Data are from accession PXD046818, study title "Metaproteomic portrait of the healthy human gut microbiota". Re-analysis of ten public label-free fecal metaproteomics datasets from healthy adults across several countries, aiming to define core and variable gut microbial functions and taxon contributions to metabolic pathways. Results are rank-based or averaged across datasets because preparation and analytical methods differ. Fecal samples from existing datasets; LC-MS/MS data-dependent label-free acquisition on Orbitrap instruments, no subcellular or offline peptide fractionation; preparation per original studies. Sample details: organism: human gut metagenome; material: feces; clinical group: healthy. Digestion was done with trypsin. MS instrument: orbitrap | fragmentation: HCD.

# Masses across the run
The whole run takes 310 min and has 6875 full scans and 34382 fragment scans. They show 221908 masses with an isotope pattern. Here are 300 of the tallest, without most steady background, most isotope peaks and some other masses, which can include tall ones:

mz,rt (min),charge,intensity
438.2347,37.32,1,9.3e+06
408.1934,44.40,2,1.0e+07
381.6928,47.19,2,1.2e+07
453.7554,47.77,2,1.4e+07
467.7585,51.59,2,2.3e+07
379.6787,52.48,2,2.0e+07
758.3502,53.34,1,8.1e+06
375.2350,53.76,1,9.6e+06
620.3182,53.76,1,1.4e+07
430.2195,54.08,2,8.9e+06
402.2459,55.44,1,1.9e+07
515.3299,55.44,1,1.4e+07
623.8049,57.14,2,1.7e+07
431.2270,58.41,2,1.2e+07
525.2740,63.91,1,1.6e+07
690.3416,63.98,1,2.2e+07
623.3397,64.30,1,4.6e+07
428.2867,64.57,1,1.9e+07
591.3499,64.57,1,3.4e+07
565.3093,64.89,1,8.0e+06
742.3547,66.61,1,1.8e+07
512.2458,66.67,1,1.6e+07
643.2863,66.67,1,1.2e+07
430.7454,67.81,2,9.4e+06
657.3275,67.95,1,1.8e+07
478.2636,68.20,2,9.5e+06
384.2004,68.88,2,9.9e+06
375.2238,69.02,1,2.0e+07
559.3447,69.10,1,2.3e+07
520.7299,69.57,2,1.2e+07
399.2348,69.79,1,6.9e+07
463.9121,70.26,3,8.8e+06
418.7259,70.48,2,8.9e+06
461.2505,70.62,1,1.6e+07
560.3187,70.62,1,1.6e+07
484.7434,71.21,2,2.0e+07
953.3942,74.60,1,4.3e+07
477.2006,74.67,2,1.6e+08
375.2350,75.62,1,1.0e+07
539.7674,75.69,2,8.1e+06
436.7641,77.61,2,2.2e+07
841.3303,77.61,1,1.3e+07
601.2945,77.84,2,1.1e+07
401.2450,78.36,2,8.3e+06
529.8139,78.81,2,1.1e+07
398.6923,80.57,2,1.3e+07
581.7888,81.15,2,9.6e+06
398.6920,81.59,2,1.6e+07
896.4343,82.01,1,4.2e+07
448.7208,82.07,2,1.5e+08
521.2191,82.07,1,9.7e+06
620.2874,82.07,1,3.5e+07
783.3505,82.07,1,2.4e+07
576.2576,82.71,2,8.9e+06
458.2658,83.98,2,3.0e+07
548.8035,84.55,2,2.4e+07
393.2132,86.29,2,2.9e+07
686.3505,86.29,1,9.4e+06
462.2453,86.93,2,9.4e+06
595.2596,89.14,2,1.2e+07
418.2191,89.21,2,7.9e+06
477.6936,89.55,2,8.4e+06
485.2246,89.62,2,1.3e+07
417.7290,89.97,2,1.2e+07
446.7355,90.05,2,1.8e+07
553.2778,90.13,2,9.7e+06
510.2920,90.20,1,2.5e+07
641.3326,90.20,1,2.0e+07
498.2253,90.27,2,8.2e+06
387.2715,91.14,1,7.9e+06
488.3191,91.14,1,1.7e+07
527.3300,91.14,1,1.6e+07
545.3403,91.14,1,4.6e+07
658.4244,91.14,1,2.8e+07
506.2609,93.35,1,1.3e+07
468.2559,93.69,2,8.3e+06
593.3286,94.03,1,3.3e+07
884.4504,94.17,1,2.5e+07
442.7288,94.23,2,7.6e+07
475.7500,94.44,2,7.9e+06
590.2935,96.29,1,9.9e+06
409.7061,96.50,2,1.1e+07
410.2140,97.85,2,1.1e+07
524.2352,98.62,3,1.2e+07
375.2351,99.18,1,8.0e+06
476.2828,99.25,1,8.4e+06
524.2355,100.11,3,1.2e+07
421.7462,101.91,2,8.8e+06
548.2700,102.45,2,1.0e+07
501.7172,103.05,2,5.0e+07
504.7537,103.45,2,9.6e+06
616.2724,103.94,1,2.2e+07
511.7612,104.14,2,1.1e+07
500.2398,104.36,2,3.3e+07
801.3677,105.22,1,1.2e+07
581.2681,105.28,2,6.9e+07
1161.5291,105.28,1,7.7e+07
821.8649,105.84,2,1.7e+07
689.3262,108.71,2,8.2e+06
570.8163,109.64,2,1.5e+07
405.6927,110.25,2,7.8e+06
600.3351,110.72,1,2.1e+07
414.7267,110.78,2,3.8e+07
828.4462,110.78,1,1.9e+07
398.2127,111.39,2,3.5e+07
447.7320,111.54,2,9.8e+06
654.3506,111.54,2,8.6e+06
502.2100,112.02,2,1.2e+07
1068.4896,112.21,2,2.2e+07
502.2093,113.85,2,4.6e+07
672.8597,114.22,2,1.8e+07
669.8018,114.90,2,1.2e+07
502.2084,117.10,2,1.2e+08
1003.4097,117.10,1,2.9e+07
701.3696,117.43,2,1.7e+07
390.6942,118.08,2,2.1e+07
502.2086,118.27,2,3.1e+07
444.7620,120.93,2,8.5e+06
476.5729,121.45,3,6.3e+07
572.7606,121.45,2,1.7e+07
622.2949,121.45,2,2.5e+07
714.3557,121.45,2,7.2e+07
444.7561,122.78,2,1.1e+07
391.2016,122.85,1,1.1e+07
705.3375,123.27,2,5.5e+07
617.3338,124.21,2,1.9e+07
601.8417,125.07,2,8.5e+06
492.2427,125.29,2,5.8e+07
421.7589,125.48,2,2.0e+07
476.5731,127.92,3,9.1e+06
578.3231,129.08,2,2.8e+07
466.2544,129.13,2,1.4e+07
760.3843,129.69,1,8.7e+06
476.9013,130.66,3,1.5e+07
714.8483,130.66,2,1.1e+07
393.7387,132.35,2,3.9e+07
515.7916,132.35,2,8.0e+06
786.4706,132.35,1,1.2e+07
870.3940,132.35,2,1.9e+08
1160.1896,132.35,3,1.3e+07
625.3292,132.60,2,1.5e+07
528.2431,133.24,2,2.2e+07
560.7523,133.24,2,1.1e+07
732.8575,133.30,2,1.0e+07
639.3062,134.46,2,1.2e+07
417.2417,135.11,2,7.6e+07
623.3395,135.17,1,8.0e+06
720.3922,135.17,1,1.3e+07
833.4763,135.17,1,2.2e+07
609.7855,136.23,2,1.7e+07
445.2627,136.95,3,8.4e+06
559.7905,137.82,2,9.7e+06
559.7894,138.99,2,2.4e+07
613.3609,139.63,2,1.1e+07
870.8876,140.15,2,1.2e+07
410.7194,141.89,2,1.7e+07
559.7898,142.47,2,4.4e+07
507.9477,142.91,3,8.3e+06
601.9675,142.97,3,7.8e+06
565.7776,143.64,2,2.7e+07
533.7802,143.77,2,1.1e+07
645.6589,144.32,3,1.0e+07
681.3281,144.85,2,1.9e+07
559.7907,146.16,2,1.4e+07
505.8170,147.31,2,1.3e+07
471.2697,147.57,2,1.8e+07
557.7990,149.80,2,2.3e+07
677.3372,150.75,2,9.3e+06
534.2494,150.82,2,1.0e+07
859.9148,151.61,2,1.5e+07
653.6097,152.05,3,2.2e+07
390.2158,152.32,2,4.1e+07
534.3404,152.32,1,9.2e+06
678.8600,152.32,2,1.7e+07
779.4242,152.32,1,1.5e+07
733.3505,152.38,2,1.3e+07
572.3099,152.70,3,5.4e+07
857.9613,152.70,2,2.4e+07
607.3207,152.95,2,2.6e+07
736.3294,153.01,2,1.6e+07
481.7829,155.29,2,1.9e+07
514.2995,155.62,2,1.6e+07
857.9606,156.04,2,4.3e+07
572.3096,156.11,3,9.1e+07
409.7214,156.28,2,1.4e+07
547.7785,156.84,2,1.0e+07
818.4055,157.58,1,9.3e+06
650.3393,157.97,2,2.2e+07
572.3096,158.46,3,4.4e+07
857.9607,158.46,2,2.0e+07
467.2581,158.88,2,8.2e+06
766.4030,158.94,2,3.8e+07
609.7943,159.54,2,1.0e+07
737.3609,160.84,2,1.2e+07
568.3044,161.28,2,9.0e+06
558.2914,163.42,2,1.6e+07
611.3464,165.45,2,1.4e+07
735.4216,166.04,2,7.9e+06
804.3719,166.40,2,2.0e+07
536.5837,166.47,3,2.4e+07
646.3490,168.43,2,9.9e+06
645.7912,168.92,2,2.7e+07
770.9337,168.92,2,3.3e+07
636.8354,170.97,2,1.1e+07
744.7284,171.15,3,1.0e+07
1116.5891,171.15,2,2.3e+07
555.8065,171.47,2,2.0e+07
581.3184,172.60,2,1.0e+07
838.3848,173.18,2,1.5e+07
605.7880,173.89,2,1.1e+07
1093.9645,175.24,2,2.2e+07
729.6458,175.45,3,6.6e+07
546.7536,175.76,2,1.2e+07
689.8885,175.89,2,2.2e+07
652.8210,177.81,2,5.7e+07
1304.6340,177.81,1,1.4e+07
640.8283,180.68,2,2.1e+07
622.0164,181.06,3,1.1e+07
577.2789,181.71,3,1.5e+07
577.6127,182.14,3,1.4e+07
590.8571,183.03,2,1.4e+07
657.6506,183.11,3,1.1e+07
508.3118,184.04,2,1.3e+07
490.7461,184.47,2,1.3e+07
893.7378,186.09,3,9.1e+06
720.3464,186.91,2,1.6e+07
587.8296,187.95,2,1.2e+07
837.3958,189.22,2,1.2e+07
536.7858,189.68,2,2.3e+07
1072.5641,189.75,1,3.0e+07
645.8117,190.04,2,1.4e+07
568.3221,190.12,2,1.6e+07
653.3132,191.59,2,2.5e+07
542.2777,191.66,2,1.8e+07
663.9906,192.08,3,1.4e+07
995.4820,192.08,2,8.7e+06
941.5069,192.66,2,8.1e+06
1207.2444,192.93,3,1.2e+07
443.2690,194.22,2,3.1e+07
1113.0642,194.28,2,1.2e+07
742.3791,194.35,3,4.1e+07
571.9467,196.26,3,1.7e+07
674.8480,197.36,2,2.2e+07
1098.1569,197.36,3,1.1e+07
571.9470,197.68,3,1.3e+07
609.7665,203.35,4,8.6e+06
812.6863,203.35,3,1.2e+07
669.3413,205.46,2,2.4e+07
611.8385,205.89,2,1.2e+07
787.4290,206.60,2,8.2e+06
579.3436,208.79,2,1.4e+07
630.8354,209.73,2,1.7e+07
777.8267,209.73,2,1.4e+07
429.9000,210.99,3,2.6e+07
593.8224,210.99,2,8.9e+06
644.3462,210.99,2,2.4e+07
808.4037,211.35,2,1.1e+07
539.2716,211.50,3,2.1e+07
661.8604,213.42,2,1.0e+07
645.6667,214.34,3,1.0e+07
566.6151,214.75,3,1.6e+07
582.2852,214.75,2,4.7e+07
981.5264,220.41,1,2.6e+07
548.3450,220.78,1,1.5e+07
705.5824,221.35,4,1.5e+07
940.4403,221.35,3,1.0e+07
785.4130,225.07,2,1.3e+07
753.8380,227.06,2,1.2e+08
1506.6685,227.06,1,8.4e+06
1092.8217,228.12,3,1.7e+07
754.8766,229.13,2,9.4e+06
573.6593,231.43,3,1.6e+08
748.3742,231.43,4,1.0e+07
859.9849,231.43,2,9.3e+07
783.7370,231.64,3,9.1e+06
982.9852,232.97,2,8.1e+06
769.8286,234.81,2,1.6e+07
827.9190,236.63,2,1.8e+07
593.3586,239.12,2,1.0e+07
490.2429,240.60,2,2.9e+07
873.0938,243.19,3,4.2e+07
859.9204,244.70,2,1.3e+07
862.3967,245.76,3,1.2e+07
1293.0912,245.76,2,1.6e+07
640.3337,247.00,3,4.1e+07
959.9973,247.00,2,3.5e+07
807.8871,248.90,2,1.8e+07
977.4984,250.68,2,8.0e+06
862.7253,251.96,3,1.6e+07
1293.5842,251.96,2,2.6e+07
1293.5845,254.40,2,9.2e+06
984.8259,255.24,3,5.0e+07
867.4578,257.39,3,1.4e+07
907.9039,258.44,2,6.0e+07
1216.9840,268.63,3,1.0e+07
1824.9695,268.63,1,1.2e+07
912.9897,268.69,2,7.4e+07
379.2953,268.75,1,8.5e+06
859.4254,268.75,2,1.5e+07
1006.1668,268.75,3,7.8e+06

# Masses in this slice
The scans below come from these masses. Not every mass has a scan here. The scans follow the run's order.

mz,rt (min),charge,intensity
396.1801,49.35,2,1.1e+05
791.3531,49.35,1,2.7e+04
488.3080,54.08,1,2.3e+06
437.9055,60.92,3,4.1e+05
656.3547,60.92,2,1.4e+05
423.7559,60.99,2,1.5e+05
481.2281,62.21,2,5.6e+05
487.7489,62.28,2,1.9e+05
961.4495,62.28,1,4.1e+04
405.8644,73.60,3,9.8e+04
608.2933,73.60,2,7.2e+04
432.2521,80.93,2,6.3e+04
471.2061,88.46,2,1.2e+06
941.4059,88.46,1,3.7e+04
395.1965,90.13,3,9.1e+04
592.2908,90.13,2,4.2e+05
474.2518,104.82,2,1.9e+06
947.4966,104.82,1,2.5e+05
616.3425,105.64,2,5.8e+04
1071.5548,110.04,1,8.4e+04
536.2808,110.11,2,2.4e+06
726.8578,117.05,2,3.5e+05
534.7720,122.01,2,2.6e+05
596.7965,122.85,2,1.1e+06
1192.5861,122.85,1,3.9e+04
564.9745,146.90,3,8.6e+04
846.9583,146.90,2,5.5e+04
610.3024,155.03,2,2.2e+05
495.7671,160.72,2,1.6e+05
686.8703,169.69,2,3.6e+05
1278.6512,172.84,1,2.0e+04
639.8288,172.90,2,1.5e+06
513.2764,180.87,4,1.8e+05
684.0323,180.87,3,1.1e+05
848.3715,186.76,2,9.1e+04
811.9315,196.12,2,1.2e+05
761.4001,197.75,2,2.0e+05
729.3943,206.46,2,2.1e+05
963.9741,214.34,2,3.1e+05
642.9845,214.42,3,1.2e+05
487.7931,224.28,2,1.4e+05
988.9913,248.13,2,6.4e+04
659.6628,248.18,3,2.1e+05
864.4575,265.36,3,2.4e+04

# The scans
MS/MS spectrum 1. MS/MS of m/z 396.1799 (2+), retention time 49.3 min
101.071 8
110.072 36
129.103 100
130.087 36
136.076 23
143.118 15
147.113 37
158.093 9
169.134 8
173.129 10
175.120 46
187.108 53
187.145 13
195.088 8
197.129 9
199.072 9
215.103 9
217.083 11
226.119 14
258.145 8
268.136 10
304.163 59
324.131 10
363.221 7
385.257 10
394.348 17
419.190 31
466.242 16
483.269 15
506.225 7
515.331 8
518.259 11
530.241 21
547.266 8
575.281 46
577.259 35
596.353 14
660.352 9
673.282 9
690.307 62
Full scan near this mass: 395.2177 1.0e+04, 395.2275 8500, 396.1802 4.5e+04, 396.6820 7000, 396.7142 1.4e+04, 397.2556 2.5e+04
Sequence: TN[Deamidated]GVDER
Estimated probability: 0.99
Matched peaks: 158.09 = y1-NH3 | 175.12 = y1 | 199.07 = b2-H2O | 217.08 = b2 | 304.16 = y2 | 419.19 = y3 | 518.26 = y4 | 575.28 = y5 | 673.28 = y6-NH3 | 690.31 = y6

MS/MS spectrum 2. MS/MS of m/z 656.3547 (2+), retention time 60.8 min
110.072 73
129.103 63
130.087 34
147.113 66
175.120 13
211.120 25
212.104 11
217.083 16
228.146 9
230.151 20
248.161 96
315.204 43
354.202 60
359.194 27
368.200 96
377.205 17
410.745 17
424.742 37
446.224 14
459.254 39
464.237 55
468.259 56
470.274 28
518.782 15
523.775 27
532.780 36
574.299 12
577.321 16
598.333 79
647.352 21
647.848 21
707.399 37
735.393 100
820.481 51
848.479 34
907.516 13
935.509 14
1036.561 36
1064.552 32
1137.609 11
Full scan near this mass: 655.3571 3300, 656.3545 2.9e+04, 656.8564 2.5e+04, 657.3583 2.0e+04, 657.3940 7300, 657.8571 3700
Sequence: ARIEQHLSETK
Estimated probability: 0.99
Matched peaks: 110.07 = imm(H) | 129.10 = y1-H2O | 130.09 = y1-NH3 | 147.11 = y1 | 211.12 = b2-NH3 | 217.08 = SE internal | 228.15 = b2 | 230.15 = y2-H2O | 248.16 = y2 | 359.19 = y3-H2O | 368.20 = b6(2+) | 377.21 = y3 | 424.74 = b7(2+) | 446.22 = y4-H2O | 459.25 = b8-H2O(2+) | 464.24 = y4 | 468.26 = b8(2+) | 470.27 = b4 | 523.78 = b9-H2O(2+) | 532.78 = b9(2+) | 574.30 = b10-H2O(2+) | 577.32 = y5 | 598.33 = b5 | 647.35 = precursor-H2O(2+) | 647.85 = precursor-NH3(2+) | 707.40 = a6 | 735.39 = b6 | 820.48 = a7 | 848.48 = b7 | 907.52 = a8 | 935.51 = b8 | 1036.56 = a9 | 1064.55 = b9

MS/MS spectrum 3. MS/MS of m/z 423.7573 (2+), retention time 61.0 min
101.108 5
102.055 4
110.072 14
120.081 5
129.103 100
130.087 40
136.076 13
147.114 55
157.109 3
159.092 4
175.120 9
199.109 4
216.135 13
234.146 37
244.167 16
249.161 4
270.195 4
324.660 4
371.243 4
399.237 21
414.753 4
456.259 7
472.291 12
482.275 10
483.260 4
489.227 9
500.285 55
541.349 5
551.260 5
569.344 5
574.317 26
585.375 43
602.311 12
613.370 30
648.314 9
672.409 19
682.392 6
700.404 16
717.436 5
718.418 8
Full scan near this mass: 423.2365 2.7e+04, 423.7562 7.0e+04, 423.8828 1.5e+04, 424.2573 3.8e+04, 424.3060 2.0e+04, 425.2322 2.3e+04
Sequence: RLETLSK
Estimated probability: 0.95
Matched peaks: 101.11 = imm(K) | 102.06 = imm(E) | 129.10 = y1-H2O | 130.09 = y1-NH3 | 147.11 = y1 | 216.14 = y2-H2O | 234.15 = y2 | 270.20 = b2 | 371.24 = a3 | 399.24 = b3 | 414.75 = precursor-H2O(2+) | 472.29 = a4 | 482.28 = b4-H2O | 483.26 = b4-NH3 | 500.29 = b4 | 585.38 = a5 | 613.37 = b5 | 672.41 = a6 | 682.39 = b6-H2O | 700.40 = b6

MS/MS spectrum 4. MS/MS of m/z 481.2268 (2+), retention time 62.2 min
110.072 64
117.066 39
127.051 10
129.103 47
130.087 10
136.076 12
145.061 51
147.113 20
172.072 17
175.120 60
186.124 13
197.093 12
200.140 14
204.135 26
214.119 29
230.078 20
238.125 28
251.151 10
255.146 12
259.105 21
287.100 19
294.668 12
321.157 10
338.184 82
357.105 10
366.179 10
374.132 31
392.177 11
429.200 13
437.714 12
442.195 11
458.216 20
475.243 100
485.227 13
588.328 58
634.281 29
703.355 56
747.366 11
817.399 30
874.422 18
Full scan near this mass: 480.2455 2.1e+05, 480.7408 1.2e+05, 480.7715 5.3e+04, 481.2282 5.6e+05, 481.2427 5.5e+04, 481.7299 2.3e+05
Sequence: SGNDLHYR
Estimated probability: 0.99
Matched peaks: 110.07 = imm(H) | 117.07 = a2 | 127.05 = b2-H2O | 136.08 = imm(Y) | 145.06 = b2 | 172.07 = GN internal | 175.12 = y1 | 230.08 = ND internal | 251.15 = LH internal | 259.11 = b3 | 287.10 = GND internal | 294.67 = y4(2+) | 321.16 = y2-NH3 | 338.18 = y2 | 357.11 = b4-NH3 | 366.18 = DLH internal | 374.13 = b4 | 429.20 = y7-NH3(2+) | 437.71 = y7(2+) | 458.22 = y3-NH3 | 475.24 = y3 | 588.33 = y4 | 703.36 = y5 | 817.40 = y6 | 874.42 = y7

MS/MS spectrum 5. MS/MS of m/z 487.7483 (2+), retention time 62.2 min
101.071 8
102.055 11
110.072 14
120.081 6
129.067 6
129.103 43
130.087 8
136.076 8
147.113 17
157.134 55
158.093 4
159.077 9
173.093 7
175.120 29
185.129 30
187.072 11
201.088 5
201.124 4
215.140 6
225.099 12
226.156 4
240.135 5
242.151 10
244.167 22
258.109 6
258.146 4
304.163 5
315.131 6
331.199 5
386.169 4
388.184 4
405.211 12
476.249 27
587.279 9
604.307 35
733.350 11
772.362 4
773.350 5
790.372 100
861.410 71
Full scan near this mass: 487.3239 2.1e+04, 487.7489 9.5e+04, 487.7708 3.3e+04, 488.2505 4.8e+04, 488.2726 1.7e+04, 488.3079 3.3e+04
Sequence: LAGEQATER
Estimated probability: 0.99
Matched peaks: 101.07 = imm(Q) | 102.06 = imm(E) | 129.07 = AG internal | 157.13 = a2 | 158.09 = y1-NH3 | 159.08 = GE-CO internal | 173.09 = AT internal | 175.12 = y1 | 185.13 = b2 | 187.07 = GE internal | 242.15 = b3 | 258.11 = EQ internal | 304.16 = y2 | 315.13 = GEQ internal | 386.17 = AGEQ internal | 388.18 = y3-NH3 | 405.21 = y3 | 476.25 = y4 | 587.28 = y5-NH3 | 604.31 = y5 | 733.35 = y6 | 772.36 = y7-H2O | 773.35 = y7-NH3 | 790.37 = y7 | 861.41 = y8

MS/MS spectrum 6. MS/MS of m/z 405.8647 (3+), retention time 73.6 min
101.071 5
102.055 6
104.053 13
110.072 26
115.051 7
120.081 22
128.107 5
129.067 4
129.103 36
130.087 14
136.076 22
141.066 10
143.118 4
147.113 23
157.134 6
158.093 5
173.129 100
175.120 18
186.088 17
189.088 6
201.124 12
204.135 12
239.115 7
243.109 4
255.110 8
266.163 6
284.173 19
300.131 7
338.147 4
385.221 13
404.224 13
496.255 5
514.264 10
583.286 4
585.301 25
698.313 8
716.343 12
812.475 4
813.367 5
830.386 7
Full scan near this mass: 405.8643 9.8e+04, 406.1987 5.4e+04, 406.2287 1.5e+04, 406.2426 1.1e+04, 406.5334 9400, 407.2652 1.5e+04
Sequence: SLGGANMAETHK
Estimated probability: 0.99
Matched peaks: 101.07 = GA-CO internal | 102.06 = imm(E) | 104.05 = imm(M) | 110.07 = imm(H) | 115.05 = GG internal | 129.07 = GA internal | 129.10 = y1-H2O | 130.09 = y1-NH3 | 147.11 = y1 | 158.09 = AN-CO internal | 173.13 = a2 | 186.09 = AN internal | 201.12 = b2 | 239.12 = TH internal | 243.11 = GAN internal | 266.16 = y2-H2O | 284.17 = y2 | 300.13 = GGAN internal | 385.22 = y3 | 496.26 = y4-H2O | 514.26 = y4 | 585.30 = y5 | 716.34 = y6 | 813.37 = b9-H2O | 830.39 = y7

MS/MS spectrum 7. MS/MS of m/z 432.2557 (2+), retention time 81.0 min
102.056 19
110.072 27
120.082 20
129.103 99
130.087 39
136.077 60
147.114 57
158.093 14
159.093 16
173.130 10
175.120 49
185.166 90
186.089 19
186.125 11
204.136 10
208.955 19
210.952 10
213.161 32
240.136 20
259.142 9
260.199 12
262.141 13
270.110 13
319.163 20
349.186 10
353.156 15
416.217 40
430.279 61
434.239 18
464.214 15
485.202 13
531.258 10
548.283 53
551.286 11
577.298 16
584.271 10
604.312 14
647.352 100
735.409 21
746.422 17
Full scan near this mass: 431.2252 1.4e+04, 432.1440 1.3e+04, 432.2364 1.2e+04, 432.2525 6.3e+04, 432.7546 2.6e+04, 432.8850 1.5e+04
Sequence: KGFAEAIK
Estimated probability: 0.99
Matched peaks: 102.06 = imm(E) | 120.08 = imm(F) | 129.10 = y1-H2O | 130.09 = y1-NH3 | 147.11 = y1 | 186.13 = b2 | 260.20 = y2 | 604.31 = b6 | 735.41 = y7

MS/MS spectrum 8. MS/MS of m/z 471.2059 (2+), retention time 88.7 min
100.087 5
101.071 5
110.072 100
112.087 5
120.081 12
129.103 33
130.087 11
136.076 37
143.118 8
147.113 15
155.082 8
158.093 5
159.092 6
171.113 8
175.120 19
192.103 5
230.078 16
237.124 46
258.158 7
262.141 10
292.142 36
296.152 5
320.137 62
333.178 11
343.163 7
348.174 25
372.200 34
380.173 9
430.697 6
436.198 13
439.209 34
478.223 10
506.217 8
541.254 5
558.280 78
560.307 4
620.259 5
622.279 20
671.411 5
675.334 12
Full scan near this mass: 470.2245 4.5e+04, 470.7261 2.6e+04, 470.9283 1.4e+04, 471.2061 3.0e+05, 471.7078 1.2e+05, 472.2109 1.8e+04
Sequence: [Gln->pyro-Glu]-QAHWNM[Oxidation]R
Estimated probability: 0.99
Matched peaks: 101.07 = imm(Q) | 110.07 = imm(H) | 112.09 = imm(R-NH3) | 155.08 = a2 | 158.09 = y1-NH3 | 159.09 = imm(W) | 175.12 = y1 | 258.16 = y2-CH4SO | 292.14 = a3 | 320.14 = b3 | 348.17 = y5-CH4SO(2+) | 372.20 = y3-CH4SO | 380.17 = y5(2+) | 436.20 = y3 | 439.21 = precursor-CH4SO(2+) | 478.22 = a4 | 506.22 = b4 | 558.28 = y4-CH4SO | 620.26 = b5 | 622.28 = y4

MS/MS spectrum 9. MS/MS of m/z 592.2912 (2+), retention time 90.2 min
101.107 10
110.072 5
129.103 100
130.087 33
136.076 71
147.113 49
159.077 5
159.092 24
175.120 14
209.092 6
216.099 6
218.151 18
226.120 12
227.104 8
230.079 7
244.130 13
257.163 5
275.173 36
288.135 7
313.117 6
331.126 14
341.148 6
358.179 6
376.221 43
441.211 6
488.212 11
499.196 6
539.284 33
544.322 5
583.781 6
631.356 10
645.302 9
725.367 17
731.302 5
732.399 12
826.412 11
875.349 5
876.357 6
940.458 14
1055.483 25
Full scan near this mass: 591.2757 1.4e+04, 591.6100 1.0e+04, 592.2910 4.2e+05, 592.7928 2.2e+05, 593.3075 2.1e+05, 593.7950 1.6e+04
Sequence: KDNTWYTGAK
Estimated probability: 0.99
Matched peaks: 101.11 = a1 | 129.10 = y1-H2O | 130.09 = y1-NH3 | 136.08 = imm(Y) | 147.11 = y1 | 159.08 = TG internal | 159.09 = imm(W) | 216.10 = NT internal | 218.15 = y2 | 226.12 = b2-H2O | 227.10 = b2-NH3 | 230.08 = DN internal | 244.13 = b2 | 257.16 = y3-H2O | 275.17 = y3 | 288.14 = TW internal | 313.12 = DNT-H2O internal | 331.13 = DNT internal | 341.15 = b3-NH3 | 376.22 = y4 | 441.21 = b4-H2O | 539.28 = y5 | 583.78 = precursor-NH3(2+) | 645.30 = b5 | 725.37 = y6 | 826.41 = y7 | 940.46 = y8 | 1055.48 = y9

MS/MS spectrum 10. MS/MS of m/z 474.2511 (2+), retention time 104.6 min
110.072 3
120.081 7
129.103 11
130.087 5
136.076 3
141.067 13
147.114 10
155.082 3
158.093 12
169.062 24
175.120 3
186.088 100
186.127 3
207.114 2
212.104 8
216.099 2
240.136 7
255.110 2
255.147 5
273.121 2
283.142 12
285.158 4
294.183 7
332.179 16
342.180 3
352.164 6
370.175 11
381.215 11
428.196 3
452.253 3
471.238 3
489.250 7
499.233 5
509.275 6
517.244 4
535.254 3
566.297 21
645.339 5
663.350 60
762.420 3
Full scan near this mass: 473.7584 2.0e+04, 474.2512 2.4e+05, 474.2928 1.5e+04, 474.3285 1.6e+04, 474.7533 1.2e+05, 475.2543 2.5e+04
Sequence: ANVPGGASFK
Estimated probability: 0.99
Matched peaks: 120.08 = imm(F) | 129.10 = y1-H2O | 130.09 = y1-NH3 | 147.11 = y1 | 155.08 = PG internal | 158.09 = a2 | 169.06 = b2-NH3 | 186.09 = b2 | 212.10 = PGG internal | 216.10 = GAS internal | 273.12 = GGAS internal | 283.14 = PGGA internal | 285.16 = b3 | 294.18 = y2 | 332.18 = y7(2+) | 370.18 = PGGAS internal | 381.22 = y3 | 452.25 = y4 | 509.28 = y5 | 517.24 = PGGASF internal | 566.30 = y6 | 645.34 = y7-H2O | 663.35 = y7 | 762.42 = y8

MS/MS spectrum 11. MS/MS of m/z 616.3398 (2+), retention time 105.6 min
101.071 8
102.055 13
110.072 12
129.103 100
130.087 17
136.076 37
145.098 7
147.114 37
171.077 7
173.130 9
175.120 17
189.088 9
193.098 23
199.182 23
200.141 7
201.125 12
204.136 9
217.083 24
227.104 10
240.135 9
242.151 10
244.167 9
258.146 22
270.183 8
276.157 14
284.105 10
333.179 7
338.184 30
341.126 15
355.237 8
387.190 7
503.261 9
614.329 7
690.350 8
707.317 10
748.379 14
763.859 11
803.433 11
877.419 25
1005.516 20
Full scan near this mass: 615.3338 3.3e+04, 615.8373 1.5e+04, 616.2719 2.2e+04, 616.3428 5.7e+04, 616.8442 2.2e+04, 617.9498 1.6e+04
Sequence: LLKETLEEEK
Estimated probability: 0.99
Matched peaks: 102.06 = imm(E) | 129.10 = y1-H2O | 130.09 = y1-NH3 | 147.11 = y1 | 199.18 = a2 | 258.15 = y2-H2O | 276.16 = y2 | 387.19 = y3-H2O | 503.26 = y8(2+) | 748.38 = y6 | 877.42 = y7 | 1005.52 = y8

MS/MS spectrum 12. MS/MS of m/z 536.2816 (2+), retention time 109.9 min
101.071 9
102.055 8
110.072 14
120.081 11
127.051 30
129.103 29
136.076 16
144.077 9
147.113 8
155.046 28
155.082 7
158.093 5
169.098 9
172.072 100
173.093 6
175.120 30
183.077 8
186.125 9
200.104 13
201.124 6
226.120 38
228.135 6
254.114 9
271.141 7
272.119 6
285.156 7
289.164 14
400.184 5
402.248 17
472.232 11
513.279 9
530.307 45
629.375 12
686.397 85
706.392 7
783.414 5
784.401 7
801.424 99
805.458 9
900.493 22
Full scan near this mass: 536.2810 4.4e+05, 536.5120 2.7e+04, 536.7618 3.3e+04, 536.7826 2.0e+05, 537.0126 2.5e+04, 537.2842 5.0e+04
Sequence: GNVDGVQINR
Estimated probability: 0.99
Matched peaks: 101.07 = imm(Q) | 144.08 = a2 | 155.05 = b2-NH3 | 158.09 = y1-NH3 | 172.07 = b2 | 175.12 = y1 | 228.14 = VQ internal | 254.11 = b3-NH3 | 271.14 = b3 | 285.16 = GVQ internal | 289.16 = y2 | 400.18 = DGVQ internal | 402.25 = y3 | 513.28 = y4-NH3 | 530.31 = y4 | 629.38 = y5 | 686.40 = y6 | 784.40 = y7-NH3 | 801.42 = y7 | 900.49 = y8

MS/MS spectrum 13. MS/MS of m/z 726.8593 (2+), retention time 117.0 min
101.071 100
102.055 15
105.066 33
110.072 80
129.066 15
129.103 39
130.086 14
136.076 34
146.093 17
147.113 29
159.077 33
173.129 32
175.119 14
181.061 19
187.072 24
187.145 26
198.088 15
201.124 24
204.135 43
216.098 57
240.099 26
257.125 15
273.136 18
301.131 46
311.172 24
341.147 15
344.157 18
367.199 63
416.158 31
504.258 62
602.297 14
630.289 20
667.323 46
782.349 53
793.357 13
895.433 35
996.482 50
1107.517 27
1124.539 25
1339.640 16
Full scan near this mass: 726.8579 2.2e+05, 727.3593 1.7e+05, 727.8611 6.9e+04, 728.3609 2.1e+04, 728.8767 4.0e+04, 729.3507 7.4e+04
Sequence: no reliable match

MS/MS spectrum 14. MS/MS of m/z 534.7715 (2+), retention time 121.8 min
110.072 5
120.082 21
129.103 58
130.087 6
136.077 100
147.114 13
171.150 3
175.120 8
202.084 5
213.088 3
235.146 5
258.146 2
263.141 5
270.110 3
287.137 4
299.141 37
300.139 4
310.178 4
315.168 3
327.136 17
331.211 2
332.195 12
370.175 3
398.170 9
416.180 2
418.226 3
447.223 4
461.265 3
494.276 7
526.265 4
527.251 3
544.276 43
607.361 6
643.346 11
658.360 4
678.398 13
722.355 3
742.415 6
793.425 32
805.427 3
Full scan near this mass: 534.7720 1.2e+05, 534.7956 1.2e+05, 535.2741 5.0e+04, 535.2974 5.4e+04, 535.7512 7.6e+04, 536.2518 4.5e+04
Sequence: YYVVPDGQK
Estimated probability: 0.99
Matched peaks: 129.10 = y1-H2O | 130.09 = y1-NH3 | 136.08 = imm(Y) | 147.11 = y1 | 213.09 = PD internal | 235.15 = YV-CO internal | 258.15 = y2-NH3 | 263.14 = YV internal | 270.11 = PDG internal | 299.14 = a2 | 315.17 = y3-NH3 | 327.14 = b2 | 332.20 = y3 | 398.17 = PDGQ internal | 447.22 = y4 | 526.27 = precursor-NH3(2+) | 527.25 = y5-NH3 | 544.28 = y5 | 643.35 = y6 | 742.42 = y7

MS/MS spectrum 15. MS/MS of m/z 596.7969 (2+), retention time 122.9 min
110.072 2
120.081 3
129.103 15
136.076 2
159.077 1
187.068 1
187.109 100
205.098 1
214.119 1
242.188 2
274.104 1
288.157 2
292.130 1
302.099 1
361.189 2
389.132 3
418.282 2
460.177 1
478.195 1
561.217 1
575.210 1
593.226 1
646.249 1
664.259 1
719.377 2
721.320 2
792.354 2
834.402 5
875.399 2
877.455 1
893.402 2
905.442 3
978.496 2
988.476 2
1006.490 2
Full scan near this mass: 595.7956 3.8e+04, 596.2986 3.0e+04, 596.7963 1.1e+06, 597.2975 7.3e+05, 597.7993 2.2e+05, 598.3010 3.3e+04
Sequence: IKGFSGEDATPA
Estimated probability: 0.85
Matched peaks: 120.08 = imm(F) | 187.11 = y2 | 205.10 = GF internal | 242.19 = b2 | 274.10 = SGE internal | 288.16 = y3 | 292.13 = GFS internal | 302.10 = GED internal | 389.13 = SGED internal | 719.38 = b7 | 834.40 = b8 | 905.44 = b9 | 978.50 = a10 | 988.48 = b10-H2O | 1006.49 = b10

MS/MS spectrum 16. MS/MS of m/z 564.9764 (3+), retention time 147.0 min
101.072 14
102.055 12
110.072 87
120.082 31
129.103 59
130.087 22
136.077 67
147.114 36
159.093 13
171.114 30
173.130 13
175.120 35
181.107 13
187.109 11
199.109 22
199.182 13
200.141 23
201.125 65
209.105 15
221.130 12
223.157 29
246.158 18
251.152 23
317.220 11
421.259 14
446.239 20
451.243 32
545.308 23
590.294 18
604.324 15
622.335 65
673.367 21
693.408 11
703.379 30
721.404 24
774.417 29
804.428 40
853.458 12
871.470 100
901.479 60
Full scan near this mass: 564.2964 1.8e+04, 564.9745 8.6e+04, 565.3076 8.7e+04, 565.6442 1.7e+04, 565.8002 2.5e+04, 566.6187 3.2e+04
Sequence: HIGLSNVTPTQVAEAR
Estimated probability: 0.99
Matched peaks: 101.07 = imm(Q) | 102.06 = imm(E) | 110.07 = imm(H) | 171.11 = IG internal | 173.13 = LS-CO internal | 175.12 = y1 | 199.11 = TP internal | 201.13 = LS internal | 223.16 = a2 | 246.16 = y2 | 251.15 = b2 | 421.26 = b4 | 446.24 = y4 | 545.31 = y5 | 604.32 = b6-H2O | 622.34 = b6 | 673.37 = y6 | 693.41 = a7 | 721.40 = b7 | 774.42 = y7 | 853.46 = y8-H2O | 871.47 = y8

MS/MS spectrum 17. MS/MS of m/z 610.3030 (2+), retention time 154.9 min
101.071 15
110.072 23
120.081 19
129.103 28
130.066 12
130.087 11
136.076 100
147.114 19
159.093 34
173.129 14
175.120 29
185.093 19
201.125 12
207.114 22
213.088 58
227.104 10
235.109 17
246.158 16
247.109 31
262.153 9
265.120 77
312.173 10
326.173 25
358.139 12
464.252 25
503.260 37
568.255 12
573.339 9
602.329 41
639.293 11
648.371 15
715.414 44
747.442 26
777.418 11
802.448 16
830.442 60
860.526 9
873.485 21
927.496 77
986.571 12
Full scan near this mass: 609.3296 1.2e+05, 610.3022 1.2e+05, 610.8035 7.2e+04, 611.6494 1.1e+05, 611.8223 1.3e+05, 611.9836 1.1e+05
Sequence: EYPDLVQEAR
Estimated probability: 0.99
Matched peaks: 101.07 = imm(Q) | 136.08 = imm(Y) | 175.12 = y1 | 185.09 = PD-CO internal | 213.09 = PD internal | 246.16 = y2 | 265.12 = a2 | 326.17 = PDL internal | 464.25 = y8(2+) | 503.26 = y4 | 602.33 = y5 | 715.41 = y6 | 830.44 = y7 | 927.50 = y8
Likely co-fragmented peptide: DNQIVTLTASR/2 at m/z 609.33, with 262.15 = y2 | 358.14 = b3 | 648.37 = y6 | 747.44 = y7 | 860.53 = y8

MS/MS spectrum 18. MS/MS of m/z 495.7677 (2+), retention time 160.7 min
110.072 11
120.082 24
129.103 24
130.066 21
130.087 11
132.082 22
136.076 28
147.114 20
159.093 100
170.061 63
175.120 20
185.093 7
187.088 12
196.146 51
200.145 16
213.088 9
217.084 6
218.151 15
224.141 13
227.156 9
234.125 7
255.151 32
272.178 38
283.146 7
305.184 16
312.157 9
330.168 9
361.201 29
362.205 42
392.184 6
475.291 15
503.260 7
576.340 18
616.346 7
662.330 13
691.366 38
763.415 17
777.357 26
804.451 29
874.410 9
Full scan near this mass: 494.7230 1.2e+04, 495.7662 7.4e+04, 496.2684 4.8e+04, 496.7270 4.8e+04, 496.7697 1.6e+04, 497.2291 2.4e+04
Sequence: WLDTLGSAK
Estimated probability: 0.90
Could also be: WLDTIGSAK, probability 0.10
Matched peaks, taking the likeliest candidate: 129.10 = y1-H2O | 130.09 = y1-NH3 | 147.11 = y1 | 159.09 = imm(W) | 218.15 = y2 | 272.18 = a2 | 305.18 = y3 | 312.16 = LDT-H2O internal | 330.17 = LDT internal | 362.21 = y4 | 475.29 = y5 | 576.34 = y6 | 691.37 = y7 | 804.45 = y8

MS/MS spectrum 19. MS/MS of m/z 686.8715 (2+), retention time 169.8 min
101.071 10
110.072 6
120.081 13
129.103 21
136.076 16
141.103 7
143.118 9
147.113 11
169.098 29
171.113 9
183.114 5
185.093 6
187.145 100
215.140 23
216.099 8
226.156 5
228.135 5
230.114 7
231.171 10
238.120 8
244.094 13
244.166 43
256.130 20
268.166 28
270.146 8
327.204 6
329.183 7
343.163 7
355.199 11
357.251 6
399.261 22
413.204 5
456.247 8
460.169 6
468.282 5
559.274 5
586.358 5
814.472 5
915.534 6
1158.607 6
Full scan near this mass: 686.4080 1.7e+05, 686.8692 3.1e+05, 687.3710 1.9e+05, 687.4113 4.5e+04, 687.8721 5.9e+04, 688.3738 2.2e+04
Sequence: TLNETDLTQIPK
Estimated probability: 0.99
Matched peaks: 101.07 = imm(Q) | 129.10 = y1-H2O | 147.11 = y1 | 187.15 = a2 | 215.14 = b2 | 216.10 = NE-CO internal | 226.16 = y2-H2O | 228.14 = LN internal | 230.11 = TQ internal | 244.09 = NE internal | 244.17 = y2 | 329.18 = b3 | 357.25 = y3 | 460.17 = NETD internal | 468.28 = y4-NH3 | 559.27 = b5 | 586.36 = y5 | 814.47 = y7 | 1158.61 = y10

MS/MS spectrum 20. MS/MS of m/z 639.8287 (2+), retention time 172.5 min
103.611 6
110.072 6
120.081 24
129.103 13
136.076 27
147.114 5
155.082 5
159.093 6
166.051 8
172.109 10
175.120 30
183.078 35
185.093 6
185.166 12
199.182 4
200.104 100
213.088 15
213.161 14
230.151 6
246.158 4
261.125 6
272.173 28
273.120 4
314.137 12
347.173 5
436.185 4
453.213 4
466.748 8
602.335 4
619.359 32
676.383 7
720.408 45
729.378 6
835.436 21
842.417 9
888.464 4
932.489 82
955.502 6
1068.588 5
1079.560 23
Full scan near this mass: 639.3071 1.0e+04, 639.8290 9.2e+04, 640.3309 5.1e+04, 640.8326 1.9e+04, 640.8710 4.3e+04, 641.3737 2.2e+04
Sequence: AQFPDTPYIAR
Estimated probability: 0.99
Matched peaks: 120.08 = imm(F) | 136.08 = imm(Y) | 172.11 = a2 | 175.12 = y1 | 183.08 = b2-NH3 | 185.09 = PD-CO internal | 200.10 = b2 | 213.09 = PD internal | 246.16 = y2 | 261.13 = PY internal | 314.14 = PDT internal | 347.17 = b3 | 466.75 = y8(2+) | 602.34 = y5-NH3 | 619.36 = y5 | 720.41 = y6 | 835.44 = y7 | 932.49 = y8 | 1079.56 = y9

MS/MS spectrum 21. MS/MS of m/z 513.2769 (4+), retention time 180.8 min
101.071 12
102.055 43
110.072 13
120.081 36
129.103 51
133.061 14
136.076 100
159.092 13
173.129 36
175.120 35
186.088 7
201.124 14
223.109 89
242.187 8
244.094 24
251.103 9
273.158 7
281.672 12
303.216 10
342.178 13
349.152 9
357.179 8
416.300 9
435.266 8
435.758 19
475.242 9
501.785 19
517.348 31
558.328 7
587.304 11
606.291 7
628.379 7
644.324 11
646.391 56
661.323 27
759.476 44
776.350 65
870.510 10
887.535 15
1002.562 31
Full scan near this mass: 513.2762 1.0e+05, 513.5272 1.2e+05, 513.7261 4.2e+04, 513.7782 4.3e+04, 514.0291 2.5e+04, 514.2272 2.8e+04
Sequence: IKNAYEESLDQLETLKR
Estimated probability: 0.99
Matched peaks: 101.07 = imm(Q) | 102.06 = imm(E) | 136.08 = imm(Y) | 173.13 = SL-CO internal | 175.12 = y1 | 186.09 = NA internal | 201.12 = SL internal | 242.19 = b2 | 244.09 = DQ internal | 303.22 = y2 | 349.15 = NAY internal | 357.18 = LDQ internal | 416.30 = y3 | 435.27 = y7-H2O(2+) | 435.76 = y7-NH3(2+) | 501.79 = y8(2+) | 517.35 = y4 | 558.33 = y9(2+) | 628.38 = y5-H2O | 646.39 = y5 | 759.48 = y6 | 870.51 = y7-NH3 | 887.54 = y7 | 1002.56 = y8

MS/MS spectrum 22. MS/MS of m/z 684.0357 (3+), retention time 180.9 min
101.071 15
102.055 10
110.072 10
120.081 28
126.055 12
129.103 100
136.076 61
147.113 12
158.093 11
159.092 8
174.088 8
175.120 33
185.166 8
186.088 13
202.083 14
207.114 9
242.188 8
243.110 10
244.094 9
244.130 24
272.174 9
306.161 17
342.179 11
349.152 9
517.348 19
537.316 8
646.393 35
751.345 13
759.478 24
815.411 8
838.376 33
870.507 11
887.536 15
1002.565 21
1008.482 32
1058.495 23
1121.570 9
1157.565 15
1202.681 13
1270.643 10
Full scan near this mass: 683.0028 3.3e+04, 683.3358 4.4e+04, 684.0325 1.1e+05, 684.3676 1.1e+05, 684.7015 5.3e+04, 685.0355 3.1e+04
Same neutral mass as scan 21, at another charge and at about the same time. Shared peaks include that scan's b2, y1, y4, y5, y6, y7 and y8.
Sequence: IKNAYEESLDQLETLKR
Estimated probability: 0.98
Matched peaks: 101.07 = imm(Q) | 102.06 = imm(E) | 136.08 = imm(Y) | 158.09 = y1-NH3 | 175.12 = y1 | 242.19 = b2 | 349.15 = NAY internal | 517.35 = y4 | 646.39 = y5 | 759.48 = y6 | 870.51 = y7-NH3 | 887.54 = y7 | 1002.57 = y8 | 1202.68 = y10

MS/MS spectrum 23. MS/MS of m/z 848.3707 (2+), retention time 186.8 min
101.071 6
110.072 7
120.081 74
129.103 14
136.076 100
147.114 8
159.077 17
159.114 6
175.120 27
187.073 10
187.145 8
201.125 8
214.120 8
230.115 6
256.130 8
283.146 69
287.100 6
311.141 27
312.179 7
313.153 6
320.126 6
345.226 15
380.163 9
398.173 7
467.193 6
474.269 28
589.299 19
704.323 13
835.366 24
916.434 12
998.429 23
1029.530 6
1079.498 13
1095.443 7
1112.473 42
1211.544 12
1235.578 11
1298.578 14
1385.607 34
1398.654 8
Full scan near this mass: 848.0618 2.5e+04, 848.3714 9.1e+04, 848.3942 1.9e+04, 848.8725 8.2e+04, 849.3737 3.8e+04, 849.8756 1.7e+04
Sequence: FYSSVNYMDDEGIR
Estimated probability: 0.99
Matched peaks: 120.08 = imm(F) | 136.08 = imm(Y) | 159.08 = EG-CO internal | 175.12 = y1 | 187.07 = EG internal | 214.12 = VN internal | 283.15 = a2 | 311.14 = b2 | 345.23 = y3 | 380.16 = b3-H2O | 398.17 = b3 | 467.19 = b4-H2O | 474.27 = y4 | 589.30 = y5 | 704.32 = y6 | 835.37 = y7 | 998.43 = y8 | 1095.44 = y9-NH3 | 1112.47 = y9 | 1211.54 = y10 | 1298.58 = y11 | 1385.61 = y12

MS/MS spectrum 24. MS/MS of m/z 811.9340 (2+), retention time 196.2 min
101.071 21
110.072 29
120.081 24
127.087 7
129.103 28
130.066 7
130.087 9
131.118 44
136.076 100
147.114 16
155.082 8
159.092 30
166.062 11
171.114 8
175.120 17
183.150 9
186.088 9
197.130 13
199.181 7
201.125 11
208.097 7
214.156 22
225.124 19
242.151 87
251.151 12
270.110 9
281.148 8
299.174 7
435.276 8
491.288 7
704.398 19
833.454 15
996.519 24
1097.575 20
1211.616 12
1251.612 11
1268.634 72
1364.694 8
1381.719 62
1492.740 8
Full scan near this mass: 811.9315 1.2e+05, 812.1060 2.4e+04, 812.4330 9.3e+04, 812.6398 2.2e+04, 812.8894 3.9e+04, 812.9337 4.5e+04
Sequence: IQIGNTYEGRPIYV
Estimated probability: 0.99
Matched peaks: 101.07 = imm(Q) | 136.08 = imm(Y) | 171.11 = IG internal | 214.16 = a2 | 225.12 = b2-NH3 | 242.15 = b2 | 281.15 = y2 | 299.17 = QIG internal | 491.29 = y4 | 833.45 = y7 | 996.52 = y8 | 1097.58 = y9 | 1211.62 = y10 | 1251.61 = y11-NH3 | 1268.63 = y11 | 1364.69 = y12-NH3 | 1381.72 = y12 | 1492.74 = y13-NH3

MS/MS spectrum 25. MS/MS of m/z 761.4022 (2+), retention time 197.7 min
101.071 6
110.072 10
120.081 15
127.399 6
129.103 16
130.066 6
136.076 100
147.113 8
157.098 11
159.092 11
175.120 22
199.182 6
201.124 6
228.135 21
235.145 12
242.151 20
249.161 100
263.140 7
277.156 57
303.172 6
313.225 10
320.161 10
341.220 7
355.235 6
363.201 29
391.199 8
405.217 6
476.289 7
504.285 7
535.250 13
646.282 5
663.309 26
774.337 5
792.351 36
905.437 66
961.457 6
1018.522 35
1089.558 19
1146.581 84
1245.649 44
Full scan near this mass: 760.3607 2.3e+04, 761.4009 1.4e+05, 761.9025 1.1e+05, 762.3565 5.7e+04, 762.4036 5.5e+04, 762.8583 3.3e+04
Sequence: LYVGAILEQGDTSR
Estimated probability: 0.99
Matched peaks: 101.07 = imm(Q) | 129.10 = VG-CO internal | 136.08 = imm(Y) | 157.10 = VG internal | 175.12 = y1 | 228.14 = VGA internal | 235.15 = YV-CO internal | 242.15 = GAI internal | 249.16 = a2 | 263.14 = YV internal | 277.16 = b2 | 320.16 = YVG internal | 341.22 = VGAI internal | 355.24 = GAIL internal | 363.20 = y3 | 391.20 = YVGA internal | 476.29 = a5 | 504.29 = b5 | 535.25 = y5 | 646.28 = y6-NH3 | 663.31 = y6 | 774.34 = y7-H2O | 792.35 = y7 | 905.44 = y8 | 1018.52 = y9 | 1089.56 = y10 | 1146.58 = y11 | 1245.65 = y12

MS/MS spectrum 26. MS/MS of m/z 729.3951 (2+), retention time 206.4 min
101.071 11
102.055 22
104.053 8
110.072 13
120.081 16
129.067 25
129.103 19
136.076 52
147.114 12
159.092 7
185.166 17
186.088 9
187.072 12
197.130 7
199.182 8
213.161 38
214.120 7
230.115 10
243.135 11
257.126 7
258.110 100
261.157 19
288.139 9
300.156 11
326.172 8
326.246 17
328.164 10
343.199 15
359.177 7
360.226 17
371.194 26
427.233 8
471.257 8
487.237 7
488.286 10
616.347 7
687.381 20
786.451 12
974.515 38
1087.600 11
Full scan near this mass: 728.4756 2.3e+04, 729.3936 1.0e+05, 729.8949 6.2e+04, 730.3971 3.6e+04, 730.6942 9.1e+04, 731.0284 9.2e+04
Sequence: AGELIGMVAQQVGGK
Estimated probability: 0.99
Matched peaks: 101.07 = a2 | 102.06 = imm(E) | 104.05 = imm(M) | 129.07 = b2 | 129.10 = y1-H2O | 147.11 = y1 | 187.07 = GE internal | 214.12 = VGG internal | 230.12 = a3 | 243.14 = EL internal | 257.13 = QQ internal | 258.11 = b3 | 261.16 = y3 | 288.14 = GMV internal | 300.16 = GEL internal | 328.16 = AQQ internal | 343.20 = y4-NH3 | 359.18 = GMVA internal | 360.23 = y4 | 371.19 = b4 | 427.23 = VAQQ internal | 471.26 = y5-NH3 | 488.29 = y5 | 616.35 = y6 | 687.38 = y7 | 786.45 = y8 | 974.52 = y10 | 1087.60 = y11

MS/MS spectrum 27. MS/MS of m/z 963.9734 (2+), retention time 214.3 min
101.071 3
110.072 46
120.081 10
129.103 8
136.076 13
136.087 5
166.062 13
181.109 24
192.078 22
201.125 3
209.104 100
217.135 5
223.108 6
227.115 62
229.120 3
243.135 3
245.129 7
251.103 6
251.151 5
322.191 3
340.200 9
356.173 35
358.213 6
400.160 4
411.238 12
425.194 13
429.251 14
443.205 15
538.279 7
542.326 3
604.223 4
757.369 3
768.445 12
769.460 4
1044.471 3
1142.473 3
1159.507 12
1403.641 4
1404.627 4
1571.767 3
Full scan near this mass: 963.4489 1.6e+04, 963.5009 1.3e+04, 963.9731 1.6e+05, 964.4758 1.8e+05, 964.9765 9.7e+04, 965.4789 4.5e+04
Sequence: AHFSISNSAEDPFIAIHA
Estimated probability: 0.99
Matched peaks: 110.07 = imm(H) | 120.08 = imm(F) | 181.11 = a2 | 201.13 = SI internal | 209.10 = b2 | 217.14 = PF-CO internal | 227.12 = y2 | 245.13 = PF internal | 251.15 = IH internal | 322.19 = y3-H2O | 340.20 = y3 | 356.17 = b3 | 358.21 = PFI internal | 411.24 = y4 | 425.19 = b4-H2O | 429.25 = PFIA internal | 443.21 = b4 | 538.28 = b5-H2O | 757.37 = b7 | 768.45 = y7 | 1044.47 = b10 | 1142.47 = b11-NH3 | 1159.51 = b11 | 1403.64 = b13 | 1571.77 = y15

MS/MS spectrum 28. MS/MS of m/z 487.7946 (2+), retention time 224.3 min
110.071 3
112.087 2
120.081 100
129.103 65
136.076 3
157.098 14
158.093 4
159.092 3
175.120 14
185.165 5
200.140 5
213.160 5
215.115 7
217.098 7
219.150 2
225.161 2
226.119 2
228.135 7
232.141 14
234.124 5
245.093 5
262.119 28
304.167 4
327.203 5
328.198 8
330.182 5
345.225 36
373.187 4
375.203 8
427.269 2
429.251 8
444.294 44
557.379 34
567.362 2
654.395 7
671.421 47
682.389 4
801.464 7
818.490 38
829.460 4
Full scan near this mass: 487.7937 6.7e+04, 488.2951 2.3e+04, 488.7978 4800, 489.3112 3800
Sequence: GVFNLVLGR
Estimated probability: 0.99
Matched peaks: 112.09 = imm(R-NH3) | 120.08 = imm(F) | 129.10 = a2 | 157.10 = b2 | 158.09 = y1-NH3 | 175.12 = y1 | 185.17 = LV-CO internal | 200.14 = NL-CO internal | 213.16 = LV internal | 215.12 = y2-NH3 | 228.14 = NL internal | 232.14 = y2 | 234.12 = FN-CO internal | 262.12 = FN internal | 304.17 = b3 | 327.20 = NLV internal | 328.20 = y3-NH3 | 345.23 = y3 | 375.20 = FNL internal | 427.27 = y4-NH3 | 444.29 = y4 | 557.38 = y5 | 654.40 = y6-NH3 | 671.42 = y6 | 801.46 = y7-NH3 | 818.49 = y7

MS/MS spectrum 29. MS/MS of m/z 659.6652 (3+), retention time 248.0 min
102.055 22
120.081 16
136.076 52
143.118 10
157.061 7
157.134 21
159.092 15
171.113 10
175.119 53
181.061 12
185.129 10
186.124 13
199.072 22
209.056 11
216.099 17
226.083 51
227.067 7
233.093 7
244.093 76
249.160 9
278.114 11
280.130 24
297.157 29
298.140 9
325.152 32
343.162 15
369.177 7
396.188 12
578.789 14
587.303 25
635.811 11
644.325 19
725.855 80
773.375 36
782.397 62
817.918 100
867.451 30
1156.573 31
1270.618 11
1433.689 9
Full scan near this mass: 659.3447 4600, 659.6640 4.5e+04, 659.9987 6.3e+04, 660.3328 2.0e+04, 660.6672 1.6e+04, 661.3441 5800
Sequence: ENVAIYNPFRPWWER
Estimated probability: 0.99
Matched peaks: 102.06 = a1 | 120.08 = imm(F) | 136.08 = imm(Y) | 143.12 = VA-CO internal | 157.13 = AI-CO internal | 159.09 = imm(W) | 171.11 = VA internal | 175.12 = y1 | 185.13 = AI internal | 216.10 = a2 | 226.08 = b2-H2O | 227.07 = b2-NH3 | 244.09 = b2 | 278.11 = YN internal | 325.15 = b3-H2O | 343.16 = b3 | 396.19 = b4-H2O | 578.79 = y8-NH3(2+) | 587.30 = y8(2+) | 635.81 = y9-NH3(2+) | 644.33 = y9(2+) | 725.86 = y10(2+) | 773.38 = y5 | 782.40 = y11(2+) | 817.92 = y12(2+) | 867.45 = y13(2+) | 1156.57 = y8-NH3 | 1270.62 = y9-NH3 | 1433.69 = y10-NH3

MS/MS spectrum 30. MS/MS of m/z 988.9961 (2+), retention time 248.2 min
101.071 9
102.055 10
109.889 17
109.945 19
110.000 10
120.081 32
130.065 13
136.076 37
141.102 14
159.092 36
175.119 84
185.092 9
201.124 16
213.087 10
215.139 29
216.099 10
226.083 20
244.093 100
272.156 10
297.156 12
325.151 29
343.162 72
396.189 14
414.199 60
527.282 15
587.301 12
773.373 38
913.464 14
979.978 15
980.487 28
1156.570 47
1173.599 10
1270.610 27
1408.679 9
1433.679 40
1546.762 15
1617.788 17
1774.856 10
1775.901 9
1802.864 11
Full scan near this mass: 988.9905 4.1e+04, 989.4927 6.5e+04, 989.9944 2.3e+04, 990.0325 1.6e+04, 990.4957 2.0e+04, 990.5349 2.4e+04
Same neutral mass as scan 29, in a different charge state and at about the same time. Shared peaks include that scan's b2, b3, y1, y5 and y8(2+).
Sequence: ENVAIYNPFRPWWER
Estimated probability: 0.99
Matched peaks: 102.06 = a1 | 120.08 = imm(F) | 136.08 = imm(Y) | 159.09 = imm(W) | 175.12 = y1 | 216.10 = a2 | 226.08 = b2-H2O | 244.09 = b2 | 325.15 = b3-H2O | 343.16 = b3 | 396.19 = b4-H2O | 414.20 = b4 | 527.28 = b5 | 587.30 = y8(2+) | 773.37 = y5 | 979.98 = precursor-H2O(2+) | 980.49 = precursor-NH3(2+) | 1156.57 = y8-NH3 | 1173.60 = y8 | 1270.61 = y9-NH3 | 1433.68 = y10-NH3 | 1546.76 = y11-NH3 | 1617.79 = y12-NH3 | 1802.86 = b14

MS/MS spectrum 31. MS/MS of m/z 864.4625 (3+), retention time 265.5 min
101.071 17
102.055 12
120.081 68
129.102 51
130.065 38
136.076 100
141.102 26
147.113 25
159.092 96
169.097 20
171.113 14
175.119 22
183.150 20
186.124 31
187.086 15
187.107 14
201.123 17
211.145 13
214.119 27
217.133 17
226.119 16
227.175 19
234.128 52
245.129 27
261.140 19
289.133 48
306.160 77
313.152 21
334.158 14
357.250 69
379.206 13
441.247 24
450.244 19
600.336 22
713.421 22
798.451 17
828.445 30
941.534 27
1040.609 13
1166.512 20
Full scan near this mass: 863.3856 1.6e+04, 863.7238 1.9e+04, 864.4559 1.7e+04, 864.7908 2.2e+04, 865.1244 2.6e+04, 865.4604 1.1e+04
Sequence: WFPAGSKPFIYQEVIDLGGEPIK
Estimated probability: 0.90
Matched peaks: 101.07 = imm(Q) | 102.06 = imm(E) | 120.08 = imm(F) | 129.10 = y1-H2O | 136.08 = imm(Y) | 141.10 = PA-CO internal | 147.11 = y1 | 159.09 = imm(W) | 169.10 = PA internal | 171.11 = LG internal | 183.15 = PI-CO internal | 211.15 = PI internal | 217.13 = FP-CO internal | 226.12 = PAG internal | 245.13 = FP internal | 306.16 = a2 | 313.15 = PAGS internal | 334.16 = b2 | 357.25 = y3 | 441.25 = PAGSK internal | 600.34 = y6 | 713.42 = y7 | 828.45 = y8 | 941.53 = y9 | 1040.61 = y10

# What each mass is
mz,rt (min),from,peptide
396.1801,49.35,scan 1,TN[Deamidated]GVDER
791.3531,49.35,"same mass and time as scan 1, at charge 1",TN[Deamidated]GVDER
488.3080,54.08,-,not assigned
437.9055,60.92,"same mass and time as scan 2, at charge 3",ARIEQHLSETK
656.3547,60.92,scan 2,ARIEQHLSETK
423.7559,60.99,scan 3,RLETLSK
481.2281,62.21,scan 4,SGNDLHYR
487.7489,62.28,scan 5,LAGEQATER
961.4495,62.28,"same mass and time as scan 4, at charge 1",SGNDLHYR
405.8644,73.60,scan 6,SLGGANMAETHK
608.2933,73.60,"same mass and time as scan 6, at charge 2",SLGGANMAETHK
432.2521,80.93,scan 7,KGFAEAIK
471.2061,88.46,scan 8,[Gln->pyro-Glu]-QAHWNM[Oxidation]R
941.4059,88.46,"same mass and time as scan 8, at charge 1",[Gln->pyro-Glu]-QAHWNM[Oxidation]R
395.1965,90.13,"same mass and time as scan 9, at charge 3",KDNTWYTGAK
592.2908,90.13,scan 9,KDNTWYTGAK
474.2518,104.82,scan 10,ANVPGGASFK
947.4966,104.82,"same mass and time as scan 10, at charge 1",ANVPGGASFK
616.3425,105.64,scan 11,LLKETLEEEK
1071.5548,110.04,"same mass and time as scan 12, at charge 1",GNVDGVQINR
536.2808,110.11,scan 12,GNVDGVQINR
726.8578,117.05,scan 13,not assigned
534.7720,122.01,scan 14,YYVVPDGQK
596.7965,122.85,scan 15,IKGFSGEDATPA
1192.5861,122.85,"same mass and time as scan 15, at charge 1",IKGFSGEDATPA
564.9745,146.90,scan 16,HIGLSNVTPTQVAEAR
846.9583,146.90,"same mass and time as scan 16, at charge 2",HIGLSNVTPTQVAEAR
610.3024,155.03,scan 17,EYPDLVQEAR
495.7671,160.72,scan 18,WLDTLGSAK
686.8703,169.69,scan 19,TLNETDLTQIPK
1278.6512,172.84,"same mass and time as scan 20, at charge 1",AQFPDTPYIAR
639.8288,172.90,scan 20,AQFPDTPYIAR
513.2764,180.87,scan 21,IKNAYEESLDQLETLKR
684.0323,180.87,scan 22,IKNAYEESLDQLETLKR
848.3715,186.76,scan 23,FYSSVNYMDDEGIR
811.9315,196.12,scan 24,IQIGNTYEGRPIYV
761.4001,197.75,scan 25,LYVGAILEQGDTSR
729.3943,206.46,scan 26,AGELIGMVAQQVGGK
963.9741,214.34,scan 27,AHFSISNSAEDPFIAIHA
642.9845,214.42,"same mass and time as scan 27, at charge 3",AHFSISNSAEDPFIAIHA
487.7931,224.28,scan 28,GVFNLVLGR
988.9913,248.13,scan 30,ENVAIYNPFRPWWER
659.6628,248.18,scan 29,ENVAIYNPFRPWWER
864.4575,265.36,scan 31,WFPAGSKPFIYQEVIDLGGEPIK